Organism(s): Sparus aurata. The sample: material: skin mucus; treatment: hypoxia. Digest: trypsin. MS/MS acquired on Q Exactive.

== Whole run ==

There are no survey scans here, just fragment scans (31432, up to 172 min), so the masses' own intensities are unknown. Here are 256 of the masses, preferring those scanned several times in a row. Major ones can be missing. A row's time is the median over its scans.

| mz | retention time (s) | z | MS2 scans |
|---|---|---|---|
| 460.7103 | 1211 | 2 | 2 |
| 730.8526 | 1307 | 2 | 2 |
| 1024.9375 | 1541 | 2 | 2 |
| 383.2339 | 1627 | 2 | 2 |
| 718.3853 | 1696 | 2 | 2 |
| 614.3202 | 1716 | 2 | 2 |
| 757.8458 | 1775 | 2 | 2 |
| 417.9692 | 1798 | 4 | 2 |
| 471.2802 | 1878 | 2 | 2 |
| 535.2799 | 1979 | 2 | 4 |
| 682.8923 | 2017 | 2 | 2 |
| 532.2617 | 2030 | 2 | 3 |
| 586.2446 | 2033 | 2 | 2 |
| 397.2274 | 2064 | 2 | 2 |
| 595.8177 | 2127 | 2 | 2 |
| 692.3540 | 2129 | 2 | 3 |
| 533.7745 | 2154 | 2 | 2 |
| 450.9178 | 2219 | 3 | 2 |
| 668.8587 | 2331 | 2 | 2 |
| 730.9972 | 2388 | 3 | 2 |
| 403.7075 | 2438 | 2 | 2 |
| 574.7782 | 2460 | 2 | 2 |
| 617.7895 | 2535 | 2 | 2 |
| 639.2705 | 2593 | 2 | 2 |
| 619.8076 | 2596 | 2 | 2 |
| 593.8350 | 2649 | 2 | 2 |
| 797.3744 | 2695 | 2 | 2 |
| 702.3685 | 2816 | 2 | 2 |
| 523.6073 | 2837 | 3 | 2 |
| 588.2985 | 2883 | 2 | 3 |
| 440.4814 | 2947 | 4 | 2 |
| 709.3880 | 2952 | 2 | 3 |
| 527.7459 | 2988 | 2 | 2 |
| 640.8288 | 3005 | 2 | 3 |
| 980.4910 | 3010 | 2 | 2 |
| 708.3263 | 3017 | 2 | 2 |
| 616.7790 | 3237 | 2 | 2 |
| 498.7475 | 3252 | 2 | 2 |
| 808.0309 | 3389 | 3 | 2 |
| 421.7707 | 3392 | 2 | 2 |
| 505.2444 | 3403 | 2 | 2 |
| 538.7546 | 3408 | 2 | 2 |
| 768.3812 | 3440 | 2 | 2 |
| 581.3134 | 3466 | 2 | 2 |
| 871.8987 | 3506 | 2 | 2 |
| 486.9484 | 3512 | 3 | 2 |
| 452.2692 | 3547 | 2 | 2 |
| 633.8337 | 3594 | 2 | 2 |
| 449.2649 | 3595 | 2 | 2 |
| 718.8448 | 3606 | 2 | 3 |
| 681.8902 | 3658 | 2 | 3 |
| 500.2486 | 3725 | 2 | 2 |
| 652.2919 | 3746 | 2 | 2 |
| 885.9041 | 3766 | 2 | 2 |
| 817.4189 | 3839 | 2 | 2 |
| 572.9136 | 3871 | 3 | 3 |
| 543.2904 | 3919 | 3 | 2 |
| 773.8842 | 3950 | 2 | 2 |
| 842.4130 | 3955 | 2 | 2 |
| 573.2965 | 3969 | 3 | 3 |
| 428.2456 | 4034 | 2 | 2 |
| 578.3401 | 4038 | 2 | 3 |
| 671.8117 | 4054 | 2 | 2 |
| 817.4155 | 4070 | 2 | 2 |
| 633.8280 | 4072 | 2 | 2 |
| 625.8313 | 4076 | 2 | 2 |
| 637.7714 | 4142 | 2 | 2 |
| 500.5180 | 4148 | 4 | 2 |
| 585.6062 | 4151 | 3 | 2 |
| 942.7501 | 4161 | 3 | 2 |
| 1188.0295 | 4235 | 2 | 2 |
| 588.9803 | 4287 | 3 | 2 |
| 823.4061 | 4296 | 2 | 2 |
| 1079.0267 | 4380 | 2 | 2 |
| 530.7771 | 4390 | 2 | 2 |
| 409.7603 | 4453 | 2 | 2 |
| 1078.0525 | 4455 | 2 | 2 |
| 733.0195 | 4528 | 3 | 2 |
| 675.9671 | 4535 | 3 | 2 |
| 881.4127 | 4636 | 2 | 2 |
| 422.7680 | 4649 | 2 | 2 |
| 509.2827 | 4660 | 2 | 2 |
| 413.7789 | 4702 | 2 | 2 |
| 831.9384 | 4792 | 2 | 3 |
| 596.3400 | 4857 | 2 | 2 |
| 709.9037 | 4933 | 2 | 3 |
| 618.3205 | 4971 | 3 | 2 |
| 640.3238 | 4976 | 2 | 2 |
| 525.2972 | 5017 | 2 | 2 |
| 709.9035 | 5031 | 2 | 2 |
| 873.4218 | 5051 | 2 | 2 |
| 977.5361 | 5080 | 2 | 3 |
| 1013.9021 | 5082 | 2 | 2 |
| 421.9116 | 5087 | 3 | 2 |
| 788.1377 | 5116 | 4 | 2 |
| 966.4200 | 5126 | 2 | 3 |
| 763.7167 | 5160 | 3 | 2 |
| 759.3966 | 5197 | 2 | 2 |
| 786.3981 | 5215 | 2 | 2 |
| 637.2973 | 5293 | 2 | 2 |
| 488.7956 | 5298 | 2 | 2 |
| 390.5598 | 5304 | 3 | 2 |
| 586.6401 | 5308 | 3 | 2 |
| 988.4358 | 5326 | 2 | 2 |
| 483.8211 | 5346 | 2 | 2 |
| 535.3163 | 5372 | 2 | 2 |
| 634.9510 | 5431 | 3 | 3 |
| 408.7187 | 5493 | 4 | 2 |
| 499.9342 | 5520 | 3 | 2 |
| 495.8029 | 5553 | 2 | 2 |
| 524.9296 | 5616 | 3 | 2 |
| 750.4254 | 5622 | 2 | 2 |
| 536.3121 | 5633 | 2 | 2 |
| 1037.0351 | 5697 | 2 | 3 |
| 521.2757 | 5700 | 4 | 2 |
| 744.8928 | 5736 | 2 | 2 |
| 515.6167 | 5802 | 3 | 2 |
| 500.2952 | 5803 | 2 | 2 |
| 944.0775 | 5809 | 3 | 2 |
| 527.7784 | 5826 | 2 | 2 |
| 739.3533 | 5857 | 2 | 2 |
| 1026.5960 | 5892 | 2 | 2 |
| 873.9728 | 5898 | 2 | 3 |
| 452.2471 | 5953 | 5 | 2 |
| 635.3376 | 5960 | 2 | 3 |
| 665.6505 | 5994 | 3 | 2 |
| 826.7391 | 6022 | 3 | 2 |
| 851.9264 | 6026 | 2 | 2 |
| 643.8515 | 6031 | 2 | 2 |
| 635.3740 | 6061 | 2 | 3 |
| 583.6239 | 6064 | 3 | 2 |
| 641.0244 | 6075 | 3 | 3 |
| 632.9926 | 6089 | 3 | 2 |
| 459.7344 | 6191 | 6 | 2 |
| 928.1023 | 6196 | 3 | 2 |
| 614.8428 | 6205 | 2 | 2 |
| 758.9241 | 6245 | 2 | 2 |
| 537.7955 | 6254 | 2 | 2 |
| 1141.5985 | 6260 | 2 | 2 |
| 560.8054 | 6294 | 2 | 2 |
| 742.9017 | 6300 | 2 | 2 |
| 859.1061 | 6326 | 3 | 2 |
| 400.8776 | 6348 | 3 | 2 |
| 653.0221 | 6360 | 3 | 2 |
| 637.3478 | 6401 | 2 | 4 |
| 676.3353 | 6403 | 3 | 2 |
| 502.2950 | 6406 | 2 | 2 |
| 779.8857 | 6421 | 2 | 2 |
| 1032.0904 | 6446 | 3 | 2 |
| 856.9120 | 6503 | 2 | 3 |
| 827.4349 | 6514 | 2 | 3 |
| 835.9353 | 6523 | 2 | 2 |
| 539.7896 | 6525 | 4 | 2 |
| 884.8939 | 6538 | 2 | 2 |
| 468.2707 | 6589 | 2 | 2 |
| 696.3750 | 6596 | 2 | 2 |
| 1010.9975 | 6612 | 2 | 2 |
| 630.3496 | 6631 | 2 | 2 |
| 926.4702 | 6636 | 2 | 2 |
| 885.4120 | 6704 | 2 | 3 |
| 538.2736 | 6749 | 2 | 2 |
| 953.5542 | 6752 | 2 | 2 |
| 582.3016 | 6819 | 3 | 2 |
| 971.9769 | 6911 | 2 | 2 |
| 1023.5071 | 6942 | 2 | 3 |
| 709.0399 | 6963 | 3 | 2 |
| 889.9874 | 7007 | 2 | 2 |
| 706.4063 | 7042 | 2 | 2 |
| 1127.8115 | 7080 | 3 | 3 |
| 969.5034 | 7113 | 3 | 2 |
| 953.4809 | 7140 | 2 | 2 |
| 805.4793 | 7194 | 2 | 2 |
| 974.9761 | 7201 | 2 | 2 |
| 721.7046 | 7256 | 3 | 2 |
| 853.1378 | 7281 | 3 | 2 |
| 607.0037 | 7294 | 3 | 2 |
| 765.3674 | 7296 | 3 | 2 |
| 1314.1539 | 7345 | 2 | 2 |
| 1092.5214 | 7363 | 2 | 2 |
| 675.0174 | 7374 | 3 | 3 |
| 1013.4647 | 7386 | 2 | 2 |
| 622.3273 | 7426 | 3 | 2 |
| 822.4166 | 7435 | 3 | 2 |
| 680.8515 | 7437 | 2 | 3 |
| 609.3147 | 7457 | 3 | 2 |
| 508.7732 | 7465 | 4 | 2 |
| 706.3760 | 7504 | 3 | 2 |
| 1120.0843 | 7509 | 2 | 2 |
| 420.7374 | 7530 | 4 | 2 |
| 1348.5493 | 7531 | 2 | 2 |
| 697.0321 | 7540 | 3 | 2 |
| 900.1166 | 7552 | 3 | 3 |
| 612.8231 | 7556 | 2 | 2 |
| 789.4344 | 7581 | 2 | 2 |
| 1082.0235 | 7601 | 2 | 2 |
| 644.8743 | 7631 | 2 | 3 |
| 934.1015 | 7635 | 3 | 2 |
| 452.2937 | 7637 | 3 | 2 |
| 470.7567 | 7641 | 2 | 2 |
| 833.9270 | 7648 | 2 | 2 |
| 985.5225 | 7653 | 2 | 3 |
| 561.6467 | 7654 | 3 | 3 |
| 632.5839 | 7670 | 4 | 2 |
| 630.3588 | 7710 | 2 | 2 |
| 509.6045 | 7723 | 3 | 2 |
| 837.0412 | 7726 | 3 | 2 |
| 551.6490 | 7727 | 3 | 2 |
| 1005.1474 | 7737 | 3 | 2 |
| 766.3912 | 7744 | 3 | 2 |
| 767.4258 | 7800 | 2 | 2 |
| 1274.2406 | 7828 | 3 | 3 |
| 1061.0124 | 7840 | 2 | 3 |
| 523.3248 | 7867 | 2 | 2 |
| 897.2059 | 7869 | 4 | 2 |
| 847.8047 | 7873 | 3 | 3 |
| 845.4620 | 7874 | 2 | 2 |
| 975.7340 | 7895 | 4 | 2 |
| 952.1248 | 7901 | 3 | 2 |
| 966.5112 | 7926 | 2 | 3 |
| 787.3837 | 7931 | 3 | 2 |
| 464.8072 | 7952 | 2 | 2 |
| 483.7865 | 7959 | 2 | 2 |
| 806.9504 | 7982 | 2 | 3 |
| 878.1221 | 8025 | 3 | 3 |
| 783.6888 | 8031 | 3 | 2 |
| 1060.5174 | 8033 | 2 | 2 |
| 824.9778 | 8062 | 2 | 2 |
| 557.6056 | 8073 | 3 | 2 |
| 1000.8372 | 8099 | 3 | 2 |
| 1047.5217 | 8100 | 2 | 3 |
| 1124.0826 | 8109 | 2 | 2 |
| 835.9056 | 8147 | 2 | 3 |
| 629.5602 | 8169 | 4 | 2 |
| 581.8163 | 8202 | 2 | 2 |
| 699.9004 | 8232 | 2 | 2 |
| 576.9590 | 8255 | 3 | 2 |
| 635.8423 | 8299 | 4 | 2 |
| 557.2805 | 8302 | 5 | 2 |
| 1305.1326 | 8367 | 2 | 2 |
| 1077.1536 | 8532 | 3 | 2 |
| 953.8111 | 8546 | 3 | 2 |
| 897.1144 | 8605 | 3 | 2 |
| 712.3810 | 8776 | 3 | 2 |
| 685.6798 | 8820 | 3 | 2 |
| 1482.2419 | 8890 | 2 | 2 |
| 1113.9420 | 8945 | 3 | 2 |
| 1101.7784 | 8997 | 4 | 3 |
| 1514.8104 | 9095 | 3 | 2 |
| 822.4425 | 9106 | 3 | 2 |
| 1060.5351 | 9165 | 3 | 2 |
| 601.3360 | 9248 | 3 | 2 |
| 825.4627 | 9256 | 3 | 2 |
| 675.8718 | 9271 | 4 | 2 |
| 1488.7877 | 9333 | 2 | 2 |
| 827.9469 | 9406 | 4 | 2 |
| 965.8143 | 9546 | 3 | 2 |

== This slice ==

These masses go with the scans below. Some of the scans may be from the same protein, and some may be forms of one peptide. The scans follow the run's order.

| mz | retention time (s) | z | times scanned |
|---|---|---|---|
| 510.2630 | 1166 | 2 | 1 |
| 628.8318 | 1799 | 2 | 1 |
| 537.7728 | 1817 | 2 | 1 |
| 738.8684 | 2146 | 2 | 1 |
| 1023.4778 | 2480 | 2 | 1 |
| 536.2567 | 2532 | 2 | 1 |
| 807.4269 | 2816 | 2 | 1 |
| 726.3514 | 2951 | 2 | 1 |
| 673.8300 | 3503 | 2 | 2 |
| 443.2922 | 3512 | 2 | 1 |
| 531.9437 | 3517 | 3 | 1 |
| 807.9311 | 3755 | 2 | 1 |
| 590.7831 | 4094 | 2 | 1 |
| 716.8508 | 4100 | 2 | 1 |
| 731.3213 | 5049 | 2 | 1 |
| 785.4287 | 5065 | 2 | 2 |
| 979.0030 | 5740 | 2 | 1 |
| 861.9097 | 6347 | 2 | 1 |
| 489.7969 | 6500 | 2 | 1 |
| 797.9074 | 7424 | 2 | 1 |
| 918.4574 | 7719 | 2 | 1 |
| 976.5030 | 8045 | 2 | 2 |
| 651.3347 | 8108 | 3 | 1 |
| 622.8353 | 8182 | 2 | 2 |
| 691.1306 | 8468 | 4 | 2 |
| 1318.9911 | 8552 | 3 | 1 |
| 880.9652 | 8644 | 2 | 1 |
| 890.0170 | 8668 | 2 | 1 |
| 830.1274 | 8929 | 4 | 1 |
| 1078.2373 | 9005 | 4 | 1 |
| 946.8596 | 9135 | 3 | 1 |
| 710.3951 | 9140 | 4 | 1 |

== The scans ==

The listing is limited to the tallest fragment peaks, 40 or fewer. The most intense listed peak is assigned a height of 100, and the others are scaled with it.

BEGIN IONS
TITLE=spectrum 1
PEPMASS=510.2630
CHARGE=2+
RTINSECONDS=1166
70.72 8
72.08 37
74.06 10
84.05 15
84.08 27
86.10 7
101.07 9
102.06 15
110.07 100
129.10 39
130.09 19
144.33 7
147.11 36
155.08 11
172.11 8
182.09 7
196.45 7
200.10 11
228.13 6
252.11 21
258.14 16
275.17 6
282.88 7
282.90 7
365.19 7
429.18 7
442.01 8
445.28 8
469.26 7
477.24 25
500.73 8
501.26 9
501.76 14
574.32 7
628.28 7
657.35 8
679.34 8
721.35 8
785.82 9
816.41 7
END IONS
Rank 1: QAVM[+15.9949]EAVQK, probability 0.99
Source protein: Pre-mRNA-splicing factor ISY1 homolog (ISY1, A0A671V4E7)
Marked peaks:
V immonium	72.08
E-H2O immonium	84.05
K-NH3 immonium	84.08
a1	101.07
E immonium	102.06
y1-H2O	129.10
y1-NH3	130.09
y1	147.11
a2	172.11
b2-H2O	182.09
b2	200.10
y2-NH3	258.14
y2	275.17
b4-NH3	429.18
y4	445.28
p-H2O 2+	501.26
y5	574.32
b6-H2O	628.28
y6-CH4SO	657.35
y6	721.35

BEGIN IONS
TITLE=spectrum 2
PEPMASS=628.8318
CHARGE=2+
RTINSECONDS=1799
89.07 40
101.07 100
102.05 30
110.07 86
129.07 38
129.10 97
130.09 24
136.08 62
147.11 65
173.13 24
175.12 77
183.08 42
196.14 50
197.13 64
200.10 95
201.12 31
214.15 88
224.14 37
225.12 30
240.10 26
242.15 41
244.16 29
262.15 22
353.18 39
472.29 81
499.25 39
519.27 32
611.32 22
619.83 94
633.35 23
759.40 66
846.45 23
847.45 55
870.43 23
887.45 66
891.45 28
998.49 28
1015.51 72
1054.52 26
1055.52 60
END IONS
Rank 1: QIQQEGTPLSR, probability 0.99
Source protein: NOC2-like nucleolar associated transcriptional repressor (NOC2L, A0A671TZ81)
Marked peaks:
a1	101.07
E immonium	102.05
int. LS-CO	173.13
y1	175.12
int. LS	201.12
a2	214.15
b2-H2O	224.14
b2-NH3	225.12
b2	242.15
y2	262.15
b3-NH3	353.18
y4	472.29
y9-H2O 2+	499.25
p-H2O 2+	619.83
y7	759.40
y8-NH3	870.43
y8	887.45
y9-NH3	998.49
y9	1015.51

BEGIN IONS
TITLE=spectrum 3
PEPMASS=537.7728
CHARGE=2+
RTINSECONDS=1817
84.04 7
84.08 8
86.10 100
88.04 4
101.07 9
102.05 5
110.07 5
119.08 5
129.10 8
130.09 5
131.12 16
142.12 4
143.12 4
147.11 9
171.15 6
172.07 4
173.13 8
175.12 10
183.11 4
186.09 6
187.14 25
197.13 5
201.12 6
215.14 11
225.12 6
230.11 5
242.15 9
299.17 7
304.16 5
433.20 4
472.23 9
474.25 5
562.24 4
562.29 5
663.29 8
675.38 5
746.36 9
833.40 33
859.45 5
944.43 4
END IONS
Rank 1: IQGLTEEER, probability 0.99
Source protein: Pterin-4-alpha-carbinolamine dehydratase (PCBD1, A0A671XME6)
Marked peaks:
E-H2O immonium	84.04
L/I immonium	86.10
Q immonium	101.07
E immonium	102.05
y1	175.12
int. QG	186.09
int. LT-CO	187.14
int. LT-H2O	197.13
int. LT	215.14
b2-NH3	225.12
b2	242.15
b3	299.17
y2	304.16
y3	433.20
y8-H2O 2+	472.23
y4	562.24
y5	663.29
y7	833.40
y8-NH3	944.43

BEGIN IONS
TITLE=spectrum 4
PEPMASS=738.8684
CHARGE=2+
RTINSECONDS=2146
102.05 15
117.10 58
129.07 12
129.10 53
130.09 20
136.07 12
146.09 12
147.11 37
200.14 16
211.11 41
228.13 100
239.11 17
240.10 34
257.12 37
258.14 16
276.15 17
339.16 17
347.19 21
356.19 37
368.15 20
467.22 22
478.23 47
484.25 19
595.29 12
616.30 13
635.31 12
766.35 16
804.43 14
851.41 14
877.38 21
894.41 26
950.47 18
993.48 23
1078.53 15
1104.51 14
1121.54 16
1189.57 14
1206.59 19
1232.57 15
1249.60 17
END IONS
Rank 1: VQQQVQMR[+0.9840]MAEK, probability 0.90
Source protein: Plakophilin 3a (PKP3, A0A671U4I6)
Marked peaks:
E immonium	102.05
y1-H2O	129.10
y1-NH3	130.09
y1	147.11
a2	200.14
b2-NH3	211.11
b2	228.13
int. QQ	257.12
y2-H2O	258.14
y2	276.15
b3-NH3	339.16
y3	347.19
b3	356.19
b4-NH3	467.22
y4	478.23
b4	484.25
y10-H2O 2+	616.30
y5	635.31
y6	766.35
y7-NH3	877.38
y7	894.41
y8	993.48
y9-NH3	1104.51
y9	1121.54
y10-NH3	1232.57
y10	1249.60

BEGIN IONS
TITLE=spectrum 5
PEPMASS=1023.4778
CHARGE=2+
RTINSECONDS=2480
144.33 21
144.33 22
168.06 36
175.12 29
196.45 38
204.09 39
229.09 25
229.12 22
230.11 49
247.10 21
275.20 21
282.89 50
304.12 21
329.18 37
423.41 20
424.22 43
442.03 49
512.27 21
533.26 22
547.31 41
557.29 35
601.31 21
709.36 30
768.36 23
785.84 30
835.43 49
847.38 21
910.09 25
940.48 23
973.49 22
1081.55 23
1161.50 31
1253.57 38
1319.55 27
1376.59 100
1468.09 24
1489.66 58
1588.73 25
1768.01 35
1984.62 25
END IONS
Rank 1: VETQVIGSAGQEDAQGEAEK, probability 0.90
Source protein: ATP-dependent RNA helicase (DDX51, A0A671W2L9)
Marked peaks:
b2	229.12
y3-H2O	329.18
y5	533.26
b5	557.29
y8	847.38
y11	1161.50
y13	1319.55
y14	1376.59
y15	1489.66
y16	1588.73

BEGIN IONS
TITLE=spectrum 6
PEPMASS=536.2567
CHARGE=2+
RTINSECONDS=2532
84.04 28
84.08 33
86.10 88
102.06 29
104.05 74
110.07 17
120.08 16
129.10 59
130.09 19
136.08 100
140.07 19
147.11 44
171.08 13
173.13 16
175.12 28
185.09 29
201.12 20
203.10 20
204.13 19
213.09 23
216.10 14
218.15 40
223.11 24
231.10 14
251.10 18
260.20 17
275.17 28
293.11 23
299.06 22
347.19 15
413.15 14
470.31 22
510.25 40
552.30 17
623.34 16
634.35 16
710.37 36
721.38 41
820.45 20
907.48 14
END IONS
Rank 1: ETMSIYEAK, probability 0.99
Source protein: Epiplakin 1 (EPPK1, A0A671YTV0)
Marked peaks:
E-H2O immonium	84.04
K-NH3 immonium	84.08
L/I immonium	86.10
a1	102.06
M immonium	104.05
y1-H2O	129.10
y1-NH3	130.09
Y immonium	136.08
y1	147.11
y2-NH3	201.12
a2	203.10
b2-H2O	213.09
y2	218.15
b2	231.10
int. YE	293.11
y3	347.19
y4	510.25
y5	623.34
y6	710.37
Probable second peptide in the scan: YSVSSTLSAR/2 at m/z 535.78, with y1 175.12, b2 251.10, y6 634.35, y7 721.38, y8 820.45, y9 907.48

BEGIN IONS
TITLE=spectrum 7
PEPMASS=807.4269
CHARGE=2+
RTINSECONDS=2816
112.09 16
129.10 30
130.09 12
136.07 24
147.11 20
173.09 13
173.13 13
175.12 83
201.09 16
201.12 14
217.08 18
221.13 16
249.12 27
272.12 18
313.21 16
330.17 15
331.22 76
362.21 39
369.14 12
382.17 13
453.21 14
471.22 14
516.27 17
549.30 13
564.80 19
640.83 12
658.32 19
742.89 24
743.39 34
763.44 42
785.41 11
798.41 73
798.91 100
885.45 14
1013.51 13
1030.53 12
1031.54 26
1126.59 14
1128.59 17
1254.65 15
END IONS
Rank 1: EAAAGALQNITAGDRR, probability 0.90
Source protein: Plakophilin 3a (PKP3, A0A671U4I6)
Marked peaks:
R-NH3 immonium	112.09
a2	173.09
y1	175.12
b2	201.09
b3	272.12
y2-H2O	313.21
y2	331.22
b5-H2O	382.17
b6-H2O	453.21
b6	471.22
y6-NH3	658.32
y15 2+	742.89
y15 2+ M+1	743.39
p-H2O 2+	798.41
p-H2O 2+ M+1	798.91
y8-NH3	885.45
y9-NH3	1013.51
y9	1030.53
y10-NH3	1126.59
y12-NH3	1254.65

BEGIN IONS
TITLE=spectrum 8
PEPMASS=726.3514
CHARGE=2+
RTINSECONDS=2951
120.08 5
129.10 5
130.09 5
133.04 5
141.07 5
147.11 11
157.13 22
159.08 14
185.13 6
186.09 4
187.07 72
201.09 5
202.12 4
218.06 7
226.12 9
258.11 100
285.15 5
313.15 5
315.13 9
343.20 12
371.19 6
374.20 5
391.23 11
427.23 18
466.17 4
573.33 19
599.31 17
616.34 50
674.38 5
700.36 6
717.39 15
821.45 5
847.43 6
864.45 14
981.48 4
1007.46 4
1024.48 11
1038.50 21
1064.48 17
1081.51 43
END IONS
Rank 1: GEAIGC[+57.0215]FTPQSR[+0.9840]K, probability 0.85; something unlisted, probability 0.15
Source protein: Plakophilin 3a (PKP3, A0A671U4I6)
Marked peaks:
F immonium	120.08
y1-H2O	129.10
y1-NH3	130.09
C(cam) immonium	133.04
y1	147.11
int. AI-CO	157.13
a2	159.08
int. AI	185.13
b2	187.07
int. EA	201.09
int. GC[+57.0215]	218.06
int. PQ	226.12
b3	258.11
int. PQS	313.15
a4	343.20
b4	371.19
y3-NH3	374.20
y3	391.23
int. GC[+57.0215]FT	466.17
y5-NH3	599.31
y5	616.34
y6-NH3	700.36
y6	717.39
y7-NH3	847.43
y7	864.45
y8-NH3	1007.46
y8	1024.48
y9-NH3	1064.48
y9	1081.51

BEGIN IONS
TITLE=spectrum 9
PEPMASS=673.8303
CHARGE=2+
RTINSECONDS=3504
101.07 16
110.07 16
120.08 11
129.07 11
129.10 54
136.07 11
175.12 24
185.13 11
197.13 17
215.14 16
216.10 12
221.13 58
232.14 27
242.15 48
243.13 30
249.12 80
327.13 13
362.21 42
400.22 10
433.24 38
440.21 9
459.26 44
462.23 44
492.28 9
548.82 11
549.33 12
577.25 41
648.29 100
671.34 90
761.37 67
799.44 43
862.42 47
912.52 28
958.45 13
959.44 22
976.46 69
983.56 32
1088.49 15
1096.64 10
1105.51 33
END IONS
Rank 1: GALENTLADTEGR, probability 0.99
Source protein: Keratin 15 (krt94, A0A671TYG4) (or a close relative)
Marked peaks:
a2	101.07
b2	129.07
y1	175.12
int. AL	185.13
int. TL-H2O	197.13
int. TL	215.14
int. NT	216.10
y2	232.14
b3	242.15
int. LE	243.13
y4	462.23
y5	577.25
y6	648.29
y7	761.37
y8	862.42
y9-H2O	958.45
y9-NH3	959.44
y9	976.46
y10-NH3	1088.49
y10	1105.51

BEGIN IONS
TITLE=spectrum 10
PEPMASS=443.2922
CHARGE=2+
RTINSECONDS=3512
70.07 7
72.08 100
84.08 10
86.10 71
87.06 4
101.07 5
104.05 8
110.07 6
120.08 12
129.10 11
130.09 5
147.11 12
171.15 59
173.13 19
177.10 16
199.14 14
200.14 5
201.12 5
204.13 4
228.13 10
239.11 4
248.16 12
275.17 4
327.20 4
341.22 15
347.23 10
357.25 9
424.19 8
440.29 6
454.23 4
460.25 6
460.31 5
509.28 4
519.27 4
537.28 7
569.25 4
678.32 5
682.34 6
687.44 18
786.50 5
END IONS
Rank 1: VVNLLVTK, probability 0.99
Source protein: Plakophilin 3a (PKP3, A0A671U4I6)
Marked peaks:
V immonium	72.08
K-NH3 immonium	84.08
L/I immonium	86.10
N immonium	87.06
y1-H2O	129.10
y1-NH3	130.09
y1	147.11
a2	171.15
int. VT-CO	173.13
b2	199.14
int. NL-CO	200.14
int. VT	201.12
int. NL	228.13
y2	248.16
int. VNL	327.20
int. NLL	341.22
y3	347.23
int. VNLL	440.29
y4	460.31
y6	687.44
y7	786.50
Probable second peptide in the scan: HTGAGILSMANAGK/3 at m/z 443.23, with y2 204.13, b2 239.11, y3 275.17, b5 424.19, y5 460.25, b6 537.28, y7 678.32

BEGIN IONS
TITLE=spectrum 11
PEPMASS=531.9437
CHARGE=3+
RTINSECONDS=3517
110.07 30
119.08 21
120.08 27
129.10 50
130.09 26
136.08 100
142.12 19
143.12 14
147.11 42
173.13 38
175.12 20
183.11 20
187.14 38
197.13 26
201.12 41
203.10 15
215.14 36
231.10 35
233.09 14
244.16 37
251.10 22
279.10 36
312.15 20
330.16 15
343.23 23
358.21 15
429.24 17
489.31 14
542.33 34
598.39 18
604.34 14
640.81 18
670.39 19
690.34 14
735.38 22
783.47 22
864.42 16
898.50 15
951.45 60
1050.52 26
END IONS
Rank 1: ITVTEVSEMDSVRK, probability 0.99
Source protein: Epiplakin 1 (EPPK1, A0A671YTV0)
Marked peaks:
y1-H2O	129.10
y1-NH3	130.09
y1	147.11
a2	187.14
b2-H2O	197.13
b2	215.14
int. VTE-H2O	312.15
int. VTE	330.16
y4	489.31
y5	604.34
y11 2+	640.81
y12 2+	690.34
y6	735.38
y7	864.42
y8	951.45
y9	1050.52

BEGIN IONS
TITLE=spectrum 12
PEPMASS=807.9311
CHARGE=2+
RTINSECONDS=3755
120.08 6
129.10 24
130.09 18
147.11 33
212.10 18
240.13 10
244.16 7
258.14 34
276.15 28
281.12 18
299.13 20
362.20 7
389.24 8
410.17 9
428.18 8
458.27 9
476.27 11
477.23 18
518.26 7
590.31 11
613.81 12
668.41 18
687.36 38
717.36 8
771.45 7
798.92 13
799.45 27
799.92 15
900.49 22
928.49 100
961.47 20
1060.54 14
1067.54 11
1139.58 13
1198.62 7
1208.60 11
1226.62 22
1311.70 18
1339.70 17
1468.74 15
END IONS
Rank 1: RITSPLMEPNSIEK, probability 0.99
Source protein: Proteasome subunit alpha type (PSMA5, A0A2R2YUM3)
Marked peaks:
y1-H2O	129.10
y1-NH3	130.09
y1	147.11
int. PN	212.10
y2-H2O	258.14
y2	276.15
int. PNS-H2O	281.12
int. PNS	299.13
y3	389.24
int. EPNS	428.18
b4	458.27
y4	476.27
y5	590.31
b11 2+	613.81
b6	668.41
y6	687.36
a7	771.45
p-H2O 2+	798.92
b7	799.45
a8	900.49
b8	928.49
b10	1139.58
a11	1198.62
b11-H2O	1208.60
b11	1226.62
a12	1311.70
b12	1339.70
b13	1468.74

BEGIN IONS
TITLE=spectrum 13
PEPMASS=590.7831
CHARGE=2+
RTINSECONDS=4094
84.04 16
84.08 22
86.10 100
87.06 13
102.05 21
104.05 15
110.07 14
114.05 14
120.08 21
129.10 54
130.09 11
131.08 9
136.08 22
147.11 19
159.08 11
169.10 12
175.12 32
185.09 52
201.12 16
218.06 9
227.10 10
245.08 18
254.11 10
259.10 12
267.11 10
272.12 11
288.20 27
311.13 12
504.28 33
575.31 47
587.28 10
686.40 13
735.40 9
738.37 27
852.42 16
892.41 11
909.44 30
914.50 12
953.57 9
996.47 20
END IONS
Rank 1: [+42.0106]-AASGNYASELR, probability 0.99
Source protein: Uncharacterized LOC115582431 (LOC115582431, A0A671USS1)
Marked peaks:
E-H2O immonium	84.04
L/I immonium	86.10
N immonium	87.06
E immonium	102.05
b1	114.05
int. AS-CO	131.08
Y immonium	136.08
int. AS	159.08
y1	175.12
b2	185.09
b3-H2O	254.11
int. SGN	259.10
b3	272.12
y2	288.20
b4-H2O	311.13
y4	504.28
y5	575.31
y6	738.37
y7	852.42
y8-NH3	892.41
y8	909.44
y9	996.47

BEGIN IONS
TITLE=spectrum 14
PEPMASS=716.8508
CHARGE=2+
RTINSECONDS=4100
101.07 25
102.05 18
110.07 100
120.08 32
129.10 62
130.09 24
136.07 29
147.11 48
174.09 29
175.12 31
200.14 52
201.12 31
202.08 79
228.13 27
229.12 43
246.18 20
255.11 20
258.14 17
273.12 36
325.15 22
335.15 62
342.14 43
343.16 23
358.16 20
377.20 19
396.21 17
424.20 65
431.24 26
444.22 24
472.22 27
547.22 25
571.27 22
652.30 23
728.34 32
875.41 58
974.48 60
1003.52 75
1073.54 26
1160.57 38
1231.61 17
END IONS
Rank 1: NSASVVFSTYTEK, probability 0.99
Source protein: Golgi to ER traffic protein 4 homolog (GET4, A0A671TY15)
Marked peaks:
E immonium	102.05
F immonium	120.08
y1-H2O	129.10
y1-NH3	130.09
Y immonium	136.07
y1	147.11
a2	174.09
b2	202.08
b3-H2O	255.11
y2-H2O	258.14
b3	273.12
b4-H2O	342.14
y3	377.20
y6	728.34
y7	875.41
y8	974.48
y9	1073.54
y10	1160.57
y11	1231.61

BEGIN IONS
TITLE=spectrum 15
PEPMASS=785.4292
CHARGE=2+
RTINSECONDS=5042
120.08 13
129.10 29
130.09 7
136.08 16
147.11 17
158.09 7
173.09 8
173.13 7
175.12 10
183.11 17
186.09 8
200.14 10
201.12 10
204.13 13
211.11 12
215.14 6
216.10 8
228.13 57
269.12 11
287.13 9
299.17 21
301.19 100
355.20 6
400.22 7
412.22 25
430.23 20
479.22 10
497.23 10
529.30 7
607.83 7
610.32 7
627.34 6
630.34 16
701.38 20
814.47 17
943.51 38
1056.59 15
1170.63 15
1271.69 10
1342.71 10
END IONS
Rank 1: LNATNIELATVEPGK, probability 0.99
Source protein: Proteasome subunit alpha type (PSMA5, A0A2R2YUM3)
Marked peaks:
y1-H2O	129.10
y1-NH3	130.09
y1	147.11
int. NA-CO	158.09
int. AT	173.09
int. TV-CO	173.13
int. TV-H2O	183.11
int. NA	186.09
a2	200.14
int. TV	201.12
y2	204.13
b2-NH3	211.11
int. TN	216.10
b2	228.13
int. NAT-H2O	269.12
int. NAT	287.13
b3	299.17
y3	301.19
b4	400.22
y4-H2O	412.22
y4	430.23
b5-NH3	497.23
y5	529.30
b6-NH3	610.32
b6	627.34
y6	630.34
y7	701.38
y8	814.47
y9	943.51
y10	1056.59
y11	1170.63
y12	1271.69
y13	1342.71

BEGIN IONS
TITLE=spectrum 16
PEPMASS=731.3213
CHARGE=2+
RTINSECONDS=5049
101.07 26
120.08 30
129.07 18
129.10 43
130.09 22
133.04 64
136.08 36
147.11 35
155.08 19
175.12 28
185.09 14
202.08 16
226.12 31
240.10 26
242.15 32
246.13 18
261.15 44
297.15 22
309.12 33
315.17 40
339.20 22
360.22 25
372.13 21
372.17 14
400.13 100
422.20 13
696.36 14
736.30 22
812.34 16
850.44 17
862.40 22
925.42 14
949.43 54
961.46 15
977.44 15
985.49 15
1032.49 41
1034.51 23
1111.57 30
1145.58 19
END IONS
Rank 1: [-17.0265]-QQC[+57.0215]LSSDNWVNK, probability 0.90
Source protein: START domain-containing protein 10 (stard14, A0A671UNT3)
Marked peaks:
Q immonium	101.07
y1-H2O	129.10
y1-NH3	130.09
C(cam) immonium	133.04
y1	147.11
b2	240.10
y2	261.15
y3	360.22
a3	372.13
b3	400.13
y7	862.40
y8	949.43

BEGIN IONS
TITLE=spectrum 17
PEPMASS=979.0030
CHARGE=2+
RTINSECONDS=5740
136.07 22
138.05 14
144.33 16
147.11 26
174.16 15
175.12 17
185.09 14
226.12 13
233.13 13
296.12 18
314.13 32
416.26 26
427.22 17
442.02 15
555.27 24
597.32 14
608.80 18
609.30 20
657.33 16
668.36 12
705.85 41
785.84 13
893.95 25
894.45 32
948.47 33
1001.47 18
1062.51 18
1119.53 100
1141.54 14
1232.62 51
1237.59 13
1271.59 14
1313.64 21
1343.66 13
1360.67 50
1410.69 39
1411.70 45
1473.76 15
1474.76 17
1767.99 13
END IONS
Rank 1: GLPSEIQLGNGSSVSDAVAR, probability 0.90
Source protein: Plakophilin 3a (PKP3, A0A671U4I6)
Marked peaks:
y1	175.12
int. PSE-H2O	296.12
int. PSE	314.13
y4	416.26
int. LPSE	427.22
int. PSEIQ	555.27
b6	597.32
int. PSEIQL	668.36
y18 2+	893.95
y18 2+ M+1	894.45
y10	948.47
y11	1062.51
y12	1119.53
y13	1232.62
y14-NH3	1343.66
y14	1360.67
y15	1473.76
y15 M+1	1474.76

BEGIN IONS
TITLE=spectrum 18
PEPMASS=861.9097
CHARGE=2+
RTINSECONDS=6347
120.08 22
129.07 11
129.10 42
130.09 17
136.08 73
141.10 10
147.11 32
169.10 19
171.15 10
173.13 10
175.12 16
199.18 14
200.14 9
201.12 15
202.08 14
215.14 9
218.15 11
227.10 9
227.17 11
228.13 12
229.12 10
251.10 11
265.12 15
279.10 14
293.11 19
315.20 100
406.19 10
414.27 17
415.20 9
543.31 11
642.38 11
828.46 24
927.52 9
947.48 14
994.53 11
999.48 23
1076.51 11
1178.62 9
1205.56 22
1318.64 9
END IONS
Rank 1: YDNSGMQVWVEVPAK, probability 0.99
Source protein: START domain-containing protein 10 (stard14, A0A671UNT3)
Marked peaks:
y1-H2O	129.10
y1-NH3	130.09
Y immonium	136.08
int. PA-CO	141.10
y1	147.11
int. PA	169.10
y2-H2O	200.14
y2-NH3	201.12
int. NS	202.08
y2	218.15
int. QV	228.13
int. VE	229.12
a2	251.10
b2	279.10
y3	315.20
y4	414.27
int. WVE	415.20
y5	543.31
y6	642.38
y7	828.46
y8	927.52

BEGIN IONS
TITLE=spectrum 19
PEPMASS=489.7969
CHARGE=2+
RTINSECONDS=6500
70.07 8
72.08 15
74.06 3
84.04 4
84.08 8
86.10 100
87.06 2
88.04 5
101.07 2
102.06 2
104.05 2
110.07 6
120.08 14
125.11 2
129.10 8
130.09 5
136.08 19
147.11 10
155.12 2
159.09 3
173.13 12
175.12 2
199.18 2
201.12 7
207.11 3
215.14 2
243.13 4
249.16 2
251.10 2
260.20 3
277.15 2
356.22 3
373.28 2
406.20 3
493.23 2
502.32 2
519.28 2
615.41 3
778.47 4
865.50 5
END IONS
Rank 1: LSYLELIK, probability 0.99
Source protein: Epiplakin 1 (EPPK1, A0A671YTV0)
Marked peaks:
E-H2O immonium	84.04
K-NH3 immonium	84.08
L/I immonium	86.10
E immonium	102.06
y1-H2O	129.10
y1-NH3	130.09
Y immonium	136.08
y1	147.11
a2	173.13
b2	201.12
int. LE-CO	215.14
int. LE	243.13
int. YL-CO	249.16
int. SY	251.10
y2	260.20
int. YL	277.15
int. LEL	356.22
y3	373.28
int. YLE	406.20
int. SYLE	493.23
y4	502.32
int. YLEL	519.28
y5	615.41
y6	778.47
y7	865.50

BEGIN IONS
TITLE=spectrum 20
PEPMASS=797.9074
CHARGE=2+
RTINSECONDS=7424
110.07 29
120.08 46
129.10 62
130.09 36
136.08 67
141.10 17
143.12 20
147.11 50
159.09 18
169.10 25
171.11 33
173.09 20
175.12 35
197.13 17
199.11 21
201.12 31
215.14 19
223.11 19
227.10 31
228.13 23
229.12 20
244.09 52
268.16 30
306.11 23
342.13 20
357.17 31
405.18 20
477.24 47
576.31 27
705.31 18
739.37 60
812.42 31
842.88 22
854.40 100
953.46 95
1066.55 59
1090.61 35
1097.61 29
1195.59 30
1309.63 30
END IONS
Rank 1: ATLNELVDYVSTNR, probability 0.99
Source protein: Serine/threonine protein phosphatase 2A regulatory subunit (PPP2R5A, A0A671VE42)
Marked peaks:
Y immonium	136.08
b2	173.09
y1	175.12
int. TL-H2O	197.13
int. TL	215.14
int. LN	228.13
int. NE	244.09
b3-H2O	268.16
int. LNE	357.17
y4	477.24
y5	576.31
y6	739.37
y7	854.40
y8	953.46
y9	1066.55
y10	1195.59
y11	1309.63

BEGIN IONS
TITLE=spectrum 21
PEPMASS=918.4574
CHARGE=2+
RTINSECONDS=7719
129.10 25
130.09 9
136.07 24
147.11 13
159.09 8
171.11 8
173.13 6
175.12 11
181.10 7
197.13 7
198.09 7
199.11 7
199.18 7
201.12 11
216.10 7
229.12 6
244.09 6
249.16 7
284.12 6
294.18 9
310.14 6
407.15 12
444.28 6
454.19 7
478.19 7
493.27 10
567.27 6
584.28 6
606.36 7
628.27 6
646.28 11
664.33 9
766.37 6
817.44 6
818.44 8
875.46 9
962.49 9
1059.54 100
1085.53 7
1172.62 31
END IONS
Rank 1: ASGFDSVLPSGPDIAQFK, probability 0.90
Source protein: ADP-ribosylation factor GTPase-activating protein 2 (ARFGAP2, A0A671XEL3)
Marked peaks:
y1-H2O	129.10
y1-NH3	130.09
y1	147.11
b3-H2O	198.09
int. DI-CO	201.12
b3	216.10
int. DI	229.12
y2	294.18
int. SGFD	407.15
int. PSGPD	454.19
b5	478.19
y4	493.27
int. PSGPDI	567.27
y5	606.36
b7-H2O	646.28
y7	818.44
y8	875.46
y9	962.49
y10	1059.54
y11	1172.62

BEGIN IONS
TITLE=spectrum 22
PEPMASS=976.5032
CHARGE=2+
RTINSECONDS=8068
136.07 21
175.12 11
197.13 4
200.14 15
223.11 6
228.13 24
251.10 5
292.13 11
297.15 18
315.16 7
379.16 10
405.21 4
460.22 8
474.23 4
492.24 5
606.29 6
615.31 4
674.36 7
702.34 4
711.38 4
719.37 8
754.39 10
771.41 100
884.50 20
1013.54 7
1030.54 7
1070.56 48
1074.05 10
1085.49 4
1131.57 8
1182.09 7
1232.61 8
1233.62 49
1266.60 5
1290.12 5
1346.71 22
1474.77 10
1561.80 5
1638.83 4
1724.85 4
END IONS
Rank 1: NLSYQLYGEIPPSALMR, probability 0.99
Source protein: Plakophilin 3a (PKP3, A0A671U4I6)
Marked peaks:
Y immonium	136.07
y1	175.12
a2	200.14
int. SY-CO	223.11
b2	228.13
int. SY	251.10
int. YQ	292.13
b3-H2O	297.15
b3	315.16
int. SYQ	379.16
int. YQL	405.21
b4-H2O	460.22
int. LSYQ	492.24
b5	606.29
y6	674.36
b6-NH3	702.34
b6	719.37
y7-NH3	754.39
y7	771.41
y8	884.50
y9	1013.54
y10	1070.56
y11	1233.62
y12	1346.71
y13	1474.77
y15	1724.85

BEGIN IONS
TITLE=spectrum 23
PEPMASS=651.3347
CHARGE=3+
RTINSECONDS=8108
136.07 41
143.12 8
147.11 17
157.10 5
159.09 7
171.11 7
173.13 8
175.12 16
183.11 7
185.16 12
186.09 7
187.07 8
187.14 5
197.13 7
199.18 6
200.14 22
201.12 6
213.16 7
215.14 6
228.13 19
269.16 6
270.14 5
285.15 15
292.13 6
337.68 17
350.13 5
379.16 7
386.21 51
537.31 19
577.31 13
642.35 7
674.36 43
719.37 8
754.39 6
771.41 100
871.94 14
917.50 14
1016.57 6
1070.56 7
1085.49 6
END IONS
Same neutral mass as scan 22, in a different charge state. Shared peaks include scan 22's b2, b6, y1, y6, y7 and y10.
Rank 1: NLSYQLYGEIPPSALMR, probability 0.90
Source protein: Plakophilin 3a (PKP3, A0A671U4I6)
Marked peaks:
Y immonium	136.07
int. LS-CO	173.13
y1	175.12
int. LS-H2O	183.11
int. GE	187.07
a2	200.14
int. LS	201.12
b2	228.13
int. YQ	292.13
y6 2+	337.68
int. YGE	350.13
int. SYQ	379.16
y7 2+	386.21
y5	577.31
y6	674.36
b6	719.37
y7-NH3	754.39
y7	771.41
y10	1070.56

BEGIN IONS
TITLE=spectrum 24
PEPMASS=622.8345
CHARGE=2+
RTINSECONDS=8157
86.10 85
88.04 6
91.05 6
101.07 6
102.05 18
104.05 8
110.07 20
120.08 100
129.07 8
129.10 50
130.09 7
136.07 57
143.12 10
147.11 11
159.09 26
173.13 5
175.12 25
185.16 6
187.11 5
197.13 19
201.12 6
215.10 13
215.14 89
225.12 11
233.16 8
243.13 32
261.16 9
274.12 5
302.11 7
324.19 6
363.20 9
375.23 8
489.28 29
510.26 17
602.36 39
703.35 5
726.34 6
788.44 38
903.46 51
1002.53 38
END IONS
Rank 1: EIVDWLNSIR, probability 0.99
Source protein: ArfGAP with dual PH domains 1 (zgc:92360, A0A671U8X1)
Marked peaks:
L/I immonium	86.10
D immonium	88.04
a1	102.05
W immonium	159.09
int. SI-CO	173.13
y1	175.12
int. VD-CO	187.11
int. SI	201.12
int. VD	215.10
a2	215.14
b2-H2O	225.12
b2	243.13
int. DW-CO	274.12
int. DW	302.11
b3-H2O	324.19
y3	375.23
y4	489.28
y5	602.36
y6	788.44
y7	903.46
y8	1002.53

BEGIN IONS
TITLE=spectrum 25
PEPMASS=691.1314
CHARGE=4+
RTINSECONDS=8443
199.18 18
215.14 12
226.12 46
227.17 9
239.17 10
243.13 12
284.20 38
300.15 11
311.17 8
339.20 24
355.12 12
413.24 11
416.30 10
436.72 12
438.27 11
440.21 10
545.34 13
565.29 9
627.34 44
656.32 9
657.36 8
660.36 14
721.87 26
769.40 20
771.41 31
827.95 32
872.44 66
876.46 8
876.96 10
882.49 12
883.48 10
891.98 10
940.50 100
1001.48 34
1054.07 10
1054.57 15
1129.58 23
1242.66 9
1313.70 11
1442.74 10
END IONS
Rank 1: VALIEEGGIPQLVEALKEPDDELRK, probability 0.99
Source protein: Plakophilin 3a (PKP3, A0A671U4I6)
Marked peaks:
int. LI-CO	199.18
int. IE-CO	215.14
int. PQ	226.12
int. LI	227.17
int. IE	243.13
b3	284.20
int. VEA	300.15
int. IPQ	339.20
int. LVEA	413.24
y3	416.30
y7 2+	436.72
int. PQLV	438.27
y4	545.34
y9 2+	565.29
y16 3+	627.34
y11 2+	657.36
y5	660.36
y12 2+	721.87
b8	769.40
y13 2+	771.41
y14 2+	827.95
y7	872.44
b9	882.49
y15 2+	891.98
y16 2+	940.50
y8	1001.48
y19 2+	1054.07
y19 2+ M+1	1054.57
y9	1129.58
y10	1242.66
y11	1313.70
y12	1442.74

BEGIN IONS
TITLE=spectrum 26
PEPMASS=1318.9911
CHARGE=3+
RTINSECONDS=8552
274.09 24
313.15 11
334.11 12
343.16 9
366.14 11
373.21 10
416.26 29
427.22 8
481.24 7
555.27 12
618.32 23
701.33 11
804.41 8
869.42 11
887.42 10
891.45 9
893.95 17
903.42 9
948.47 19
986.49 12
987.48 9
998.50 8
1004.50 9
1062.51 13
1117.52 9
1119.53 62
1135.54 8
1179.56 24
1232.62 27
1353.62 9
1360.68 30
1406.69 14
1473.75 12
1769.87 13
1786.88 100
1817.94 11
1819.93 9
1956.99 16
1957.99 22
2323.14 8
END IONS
Compared with scan 17, this peptide measures about 1997.96 Da heavier. Shared peaks include that scan's y4, y10, y11, y12, y13, y14, y15 and y18 2+.
Rank 1: TSMINTASVVMPNTSVTTYGLPSEIQLGNGSSVSDAVAR, probability 0.90
Source protein: Plakophilin 3a (PKP3, A0A671U4I6)
Marked peaks:
int. PNT	313.15
y4	416.26
int. LPSE	427.22
int. PSEIQ	555.27
y6	618.32
b7-H2O	701.33
y8	804.41
b9-H2O	887.42
y9	891.45
y18 2+	893.95
y10	948.47
b10-H2O	986.49
b10-NH3	987.48
b10	1004.50
y11	1062.51
b11-H2O	1117.52
y12	1119.53
b11	1135.54
y13	1232.62
y14	1360.68
y15	1473.75
y18-NH3	1769.87
y18	1786.88
y20	1956.99
y20 M+1	1957.99

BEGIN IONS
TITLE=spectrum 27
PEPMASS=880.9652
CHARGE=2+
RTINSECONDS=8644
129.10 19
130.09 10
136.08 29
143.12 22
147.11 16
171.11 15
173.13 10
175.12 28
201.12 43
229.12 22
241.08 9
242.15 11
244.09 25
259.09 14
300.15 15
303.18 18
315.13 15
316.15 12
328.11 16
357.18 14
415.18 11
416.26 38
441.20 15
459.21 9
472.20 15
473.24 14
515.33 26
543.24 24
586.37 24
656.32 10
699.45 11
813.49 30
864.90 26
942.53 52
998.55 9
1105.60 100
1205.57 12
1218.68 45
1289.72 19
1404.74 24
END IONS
Rank 1: DLQDALYENLAVIQR, probability 0.99
Source protein: Uncharacterized LOC115582431 (LOC115582431, A0A671USS1)
Marked peaks:
Y immonium	136.08
int. AV-CO	143.12
int. AV	171.11
y1	175.12
a2	201.12
b2	229.12
int. LQ	242.15
int. QD	244.09
int. DAL	300.15
y2	303.18
int. QDA	315.13
b3	357.18
y3	416.26
b4	472.20
y4	515.33
b5	543.24
y5	586.37
b6	656.32
y6	699.45
y7	813.49
y8	942.53
y9	1105.60
y10	1218.68
y11	1289.72
y12	1404.74

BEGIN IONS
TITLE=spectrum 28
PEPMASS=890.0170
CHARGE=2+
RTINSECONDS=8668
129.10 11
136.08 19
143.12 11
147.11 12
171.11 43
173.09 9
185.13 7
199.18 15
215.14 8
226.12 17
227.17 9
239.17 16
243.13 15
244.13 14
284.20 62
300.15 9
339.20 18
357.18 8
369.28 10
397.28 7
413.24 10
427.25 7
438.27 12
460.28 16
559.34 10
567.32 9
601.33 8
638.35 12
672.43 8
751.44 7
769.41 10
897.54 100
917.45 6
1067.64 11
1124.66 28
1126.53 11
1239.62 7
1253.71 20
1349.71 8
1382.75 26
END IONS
Rank 1: VALIEEGGIPQLVEALK, probability 0.99
Source protein: Plakophilin 3a (PKP3, A0A671U4I6)
Marked peaks:
y1-H2O	129.10
a2	143.12
y1	147.11
b2	171.11
int. AL	185.13
int. LI-CO	199.18
int. IE-CO	215.14
int. PQ	226.12
int. LI	227.17
int. IE	243.13
b3	284.20
int. VEA	300.15
int. IPQ	339.20
int. EGGI	357.18
a4	369.28
b4	397.28
int. LVEA	413.24
int. ALIE	427.25
int. PQLV	438.27
y4	460.28
y5	559.34
int. PQLVE	567.32
int. PQLVEA	638.35
y6	672.43
b8	769.41
y8	897.54
y10	1067.64
y11	1124.66
y12	1253.71
y13	1382.75

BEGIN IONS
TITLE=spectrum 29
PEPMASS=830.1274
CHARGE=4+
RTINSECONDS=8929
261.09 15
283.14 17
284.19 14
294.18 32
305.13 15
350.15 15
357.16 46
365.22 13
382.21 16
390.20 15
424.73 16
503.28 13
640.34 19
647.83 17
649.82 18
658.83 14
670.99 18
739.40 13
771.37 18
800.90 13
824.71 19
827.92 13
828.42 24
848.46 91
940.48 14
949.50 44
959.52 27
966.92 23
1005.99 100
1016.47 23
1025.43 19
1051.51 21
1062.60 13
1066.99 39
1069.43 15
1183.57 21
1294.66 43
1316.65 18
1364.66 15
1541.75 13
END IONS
Rank 1: SGFGGGSGFGGGSGFGGGFELSSALDQSNVHLNEK, probability 0.90
Source protein: Keratin 15 (krt94, A0A671TYG4) (or a close relative)
Marked peaks:
y3	390.20
y4	503.28
y5	640.34
y6	739.40
y14 2+	771.37
y15 2+	827.92
y15 2+ M+1	828.42
y8	940.48
y20 2+	1051.51
b14	1069.43
y10	1183.57
y14	1541.75

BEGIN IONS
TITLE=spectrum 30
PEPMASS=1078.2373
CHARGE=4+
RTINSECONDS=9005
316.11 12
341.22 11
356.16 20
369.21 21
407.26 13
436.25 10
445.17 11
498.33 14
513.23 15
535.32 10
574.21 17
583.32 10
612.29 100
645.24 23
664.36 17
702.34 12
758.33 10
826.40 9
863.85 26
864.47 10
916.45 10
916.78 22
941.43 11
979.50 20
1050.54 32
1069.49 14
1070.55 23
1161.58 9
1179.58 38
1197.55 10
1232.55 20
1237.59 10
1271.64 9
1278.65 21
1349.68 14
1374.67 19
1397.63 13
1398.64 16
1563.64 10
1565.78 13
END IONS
Rank 1: AGDPTAVPPQLFNEDQYC[+57.0215]GNYEMFSEAVEADTVEQFLK, probability 0.90
Source protein: SH3 domain-binding glutamic acid-rich-like protein 3 (SH3BGRL3, A0A671UT64)
Marked peaks:
int. EAD	316.11
int. PTAV	369.21
y3	407.26
int. PPQL	436.25
b6	513.23
y4	535.32
int. PPQLF	583.32
b7	612.29
y5	664.36
y7	864.47
b10-H2O	916.45
y8	979.50
y9	1050.54
y10-H2O	1161.58
y10	1179.58
y11	1278.65
y12	1349.68

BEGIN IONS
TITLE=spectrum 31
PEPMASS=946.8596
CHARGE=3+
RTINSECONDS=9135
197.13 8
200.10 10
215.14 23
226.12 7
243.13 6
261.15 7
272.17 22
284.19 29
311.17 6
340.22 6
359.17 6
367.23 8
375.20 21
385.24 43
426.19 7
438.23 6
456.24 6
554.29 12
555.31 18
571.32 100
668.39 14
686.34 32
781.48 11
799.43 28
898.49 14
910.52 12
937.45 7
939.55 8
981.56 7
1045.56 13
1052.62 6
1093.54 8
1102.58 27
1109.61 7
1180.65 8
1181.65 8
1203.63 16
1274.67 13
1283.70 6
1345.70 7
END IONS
Rank 1: GLLTPGTSLVLLEAQAATGFVIDPVNNK, probability 0.99
Source protein: Epiplakin 1 (EPPK1, A0A671YTV0)
Marked peaks:
int. PV	197.13
int. AQ	200.10
int. LT	215.14
int. LE	243.13
y2	261.15
b3	284.19
int. PVN	311.17
b4-H2O	367.23
y3	375.20
b4	385.24
int. DPVN	426.19
int. PGTSL	456.24
y5-NH3	554.29
int. PGTSLV	555.31
y5	571.32
y6	686.34
y7	799.43
y8	898.49
b10	939.55
y9	1045.56
b11	1052.62
y10	1102.58
y11	1203.63
y12	1274.67
y13	1345.70

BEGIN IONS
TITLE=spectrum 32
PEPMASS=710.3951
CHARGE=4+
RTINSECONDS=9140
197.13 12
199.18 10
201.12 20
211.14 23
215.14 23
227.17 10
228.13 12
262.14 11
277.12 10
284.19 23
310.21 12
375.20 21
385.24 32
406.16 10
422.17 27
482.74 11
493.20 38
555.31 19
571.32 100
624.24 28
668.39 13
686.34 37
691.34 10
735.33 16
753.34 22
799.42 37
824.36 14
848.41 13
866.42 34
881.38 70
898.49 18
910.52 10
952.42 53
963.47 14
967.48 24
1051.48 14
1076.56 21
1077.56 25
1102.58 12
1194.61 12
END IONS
The same neutral mass as scan 31, at another charge and at about the same time. Recurring here: scan 31's b3, b4, y3, y5, y6, y7, y8 and y10.
Rank 1: GLLTPGTSLVLLEAQAATGFVIDPVNNK, probability 0.90
Source protein: Epiplakin 1 (EPPK1, A0A671YTV0)
Marked peaks:
b3	284.19
y3	375.20
b4	385.24
int. PGTSLV	555.31
y5	571.32
y6	686.34
y7	799.42
y8	898.49
y10	1102.58

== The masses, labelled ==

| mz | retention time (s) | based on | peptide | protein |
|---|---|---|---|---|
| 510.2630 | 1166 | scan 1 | QAVM[+15.9949]EAVQK | ISY1 |
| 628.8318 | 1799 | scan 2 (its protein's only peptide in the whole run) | QIQQEGTPLSR | NOC2L (rests on one peptide) |
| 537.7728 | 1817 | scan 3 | IQGLTEEER | PCBD1 |
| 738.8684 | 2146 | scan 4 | VQQQVQMR[+0.9840]MAEK | PKP3 |
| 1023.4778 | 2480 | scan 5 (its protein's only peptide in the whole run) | VETQVIGSAGQEDAQGEAEK | DDX51 (rests on one peptide) |
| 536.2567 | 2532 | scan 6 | ETMSIYEAK | EPPK1 |
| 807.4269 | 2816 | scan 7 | EAAAGALQNITAGDRR | PKP3 |
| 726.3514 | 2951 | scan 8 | GEAIGC[+57.0215]FTPQSR[+0.9840]K | PKP3 |
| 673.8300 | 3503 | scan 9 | GALENTLADTEGR | krt94 (or a close relative) |
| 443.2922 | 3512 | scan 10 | VVNLLVTK | PKP3 |
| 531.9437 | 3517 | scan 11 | ITVTEVSEMDSVRK | EPPK1 |
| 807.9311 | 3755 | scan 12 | RITSPLMEPNSIEK | PSMA5 |
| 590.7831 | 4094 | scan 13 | [+42.0106]-AASGNYASELR | Uncharacterized LOC115582431 (A0A671USS1) |
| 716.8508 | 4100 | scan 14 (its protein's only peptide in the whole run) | NSASVVFSTYTEK | GET4 (rests on one peptide) |
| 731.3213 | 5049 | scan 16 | [-17.0265]-QQC[+57.0215]LSSDNWVNK | stard14 |
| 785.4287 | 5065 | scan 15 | LNATNIELATVEPGK | PSMA5 |
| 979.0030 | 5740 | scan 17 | GLPSEIQLGNGSSVSDAVAR | PKP3 |
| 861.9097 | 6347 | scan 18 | YDNSGMQVWVEVPAK | stard14 |
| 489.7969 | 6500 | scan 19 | LSYLELIK | EPPK1 |
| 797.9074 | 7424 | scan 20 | ATLNELVDYVSTNR | PPP2R5A |
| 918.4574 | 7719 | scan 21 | ASGFDSVLPSGPDIAQFK | ARFGAP2 |
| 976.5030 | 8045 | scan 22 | NLSYQLYGEIPPSALMR | PKP3 |
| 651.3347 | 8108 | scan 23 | NLSYQLYGEIPPSALMR | PKP3 |
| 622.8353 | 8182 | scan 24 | EIVDWLNSIR | ArfGAP with dual PH domains 1 (A0A671U8X1) |
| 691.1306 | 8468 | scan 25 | VALIEEGGIPQLVEALKEPDDELRK | PKP3 |
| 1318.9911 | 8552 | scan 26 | TSMINTASVVMPNTSVTTYGLPSEIQLGNGSSVSDAVAR | PKP3 |
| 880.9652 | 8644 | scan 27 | DLQDALYENLAVIQR | Uncharacterized LOC115582431 (A0A671USS1) |
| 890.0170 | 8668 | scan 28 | VALIEEGGIPQLVEALK | PKP3 |
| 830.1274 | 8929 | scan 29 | SGFGGGSGFGGGSGFGGGFELSSALDQSNVHLNEK | krt94 (or a close relative) |
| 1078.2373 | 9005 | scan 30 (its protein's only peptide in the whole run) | AGDPTAVPPQLFNEDQYC[+57.0215]GNYEMFSEAVEADTVEQFLK | SH3BGRL3 (rests on one peptide) |
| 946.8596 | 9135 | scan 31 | GLLTPGTSLVLLEAQAATGFVIDPVNNK | EPPK1 |
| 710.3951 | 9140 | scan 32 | GLLTPGTSLVLLEAQAATGFVIDPVNNK | EPPK1 |

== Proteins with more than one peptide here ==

- Scans 4, 7, 8, 10, 17, 22, 23, 25, 26 and 28: 9 peptides of Plakophilin 3a (PKP3, A0A671U4I6). These scans cover residues 3-41, 45-56, 446-470, 583-599, 612-624, 673-688 and 743-750 of its 847 residues.
- Scans 6, 11, 19, 31 and 32: 4 peptides of Epiplakin 1 (EPPK1, A0A671YTV0). These scans cover residues 1121-1128, 1302-1329, 1612-1620 and 1908-1921 of its 3396 residues.
- Scans 9 and 29: 2 peptides of Keratin 15 (krt94, A0A671TYG4). These scans cover residues 53-87 and 324-336 of its 416 residues.
- Scans 12 and 15: 2 peptides of Proteasome subunit alpha type (PSMA5, A0A2R2YUM3). These scans cover residues 53-66 and 210-224 of its 241 residues.
- Scans 13 and 27: 2 peptides of Uncharacterized LOC115582431 (LOC115582431, A0A671USS1). These scans cover residues 2-12 and 599-613 of its 734 residues.
- Scans 16 and 18: 2 peptides of START domain-containing protein 10 (stard14, A0A671UNT3). These scans cover residues 19-45 of its 267 residues.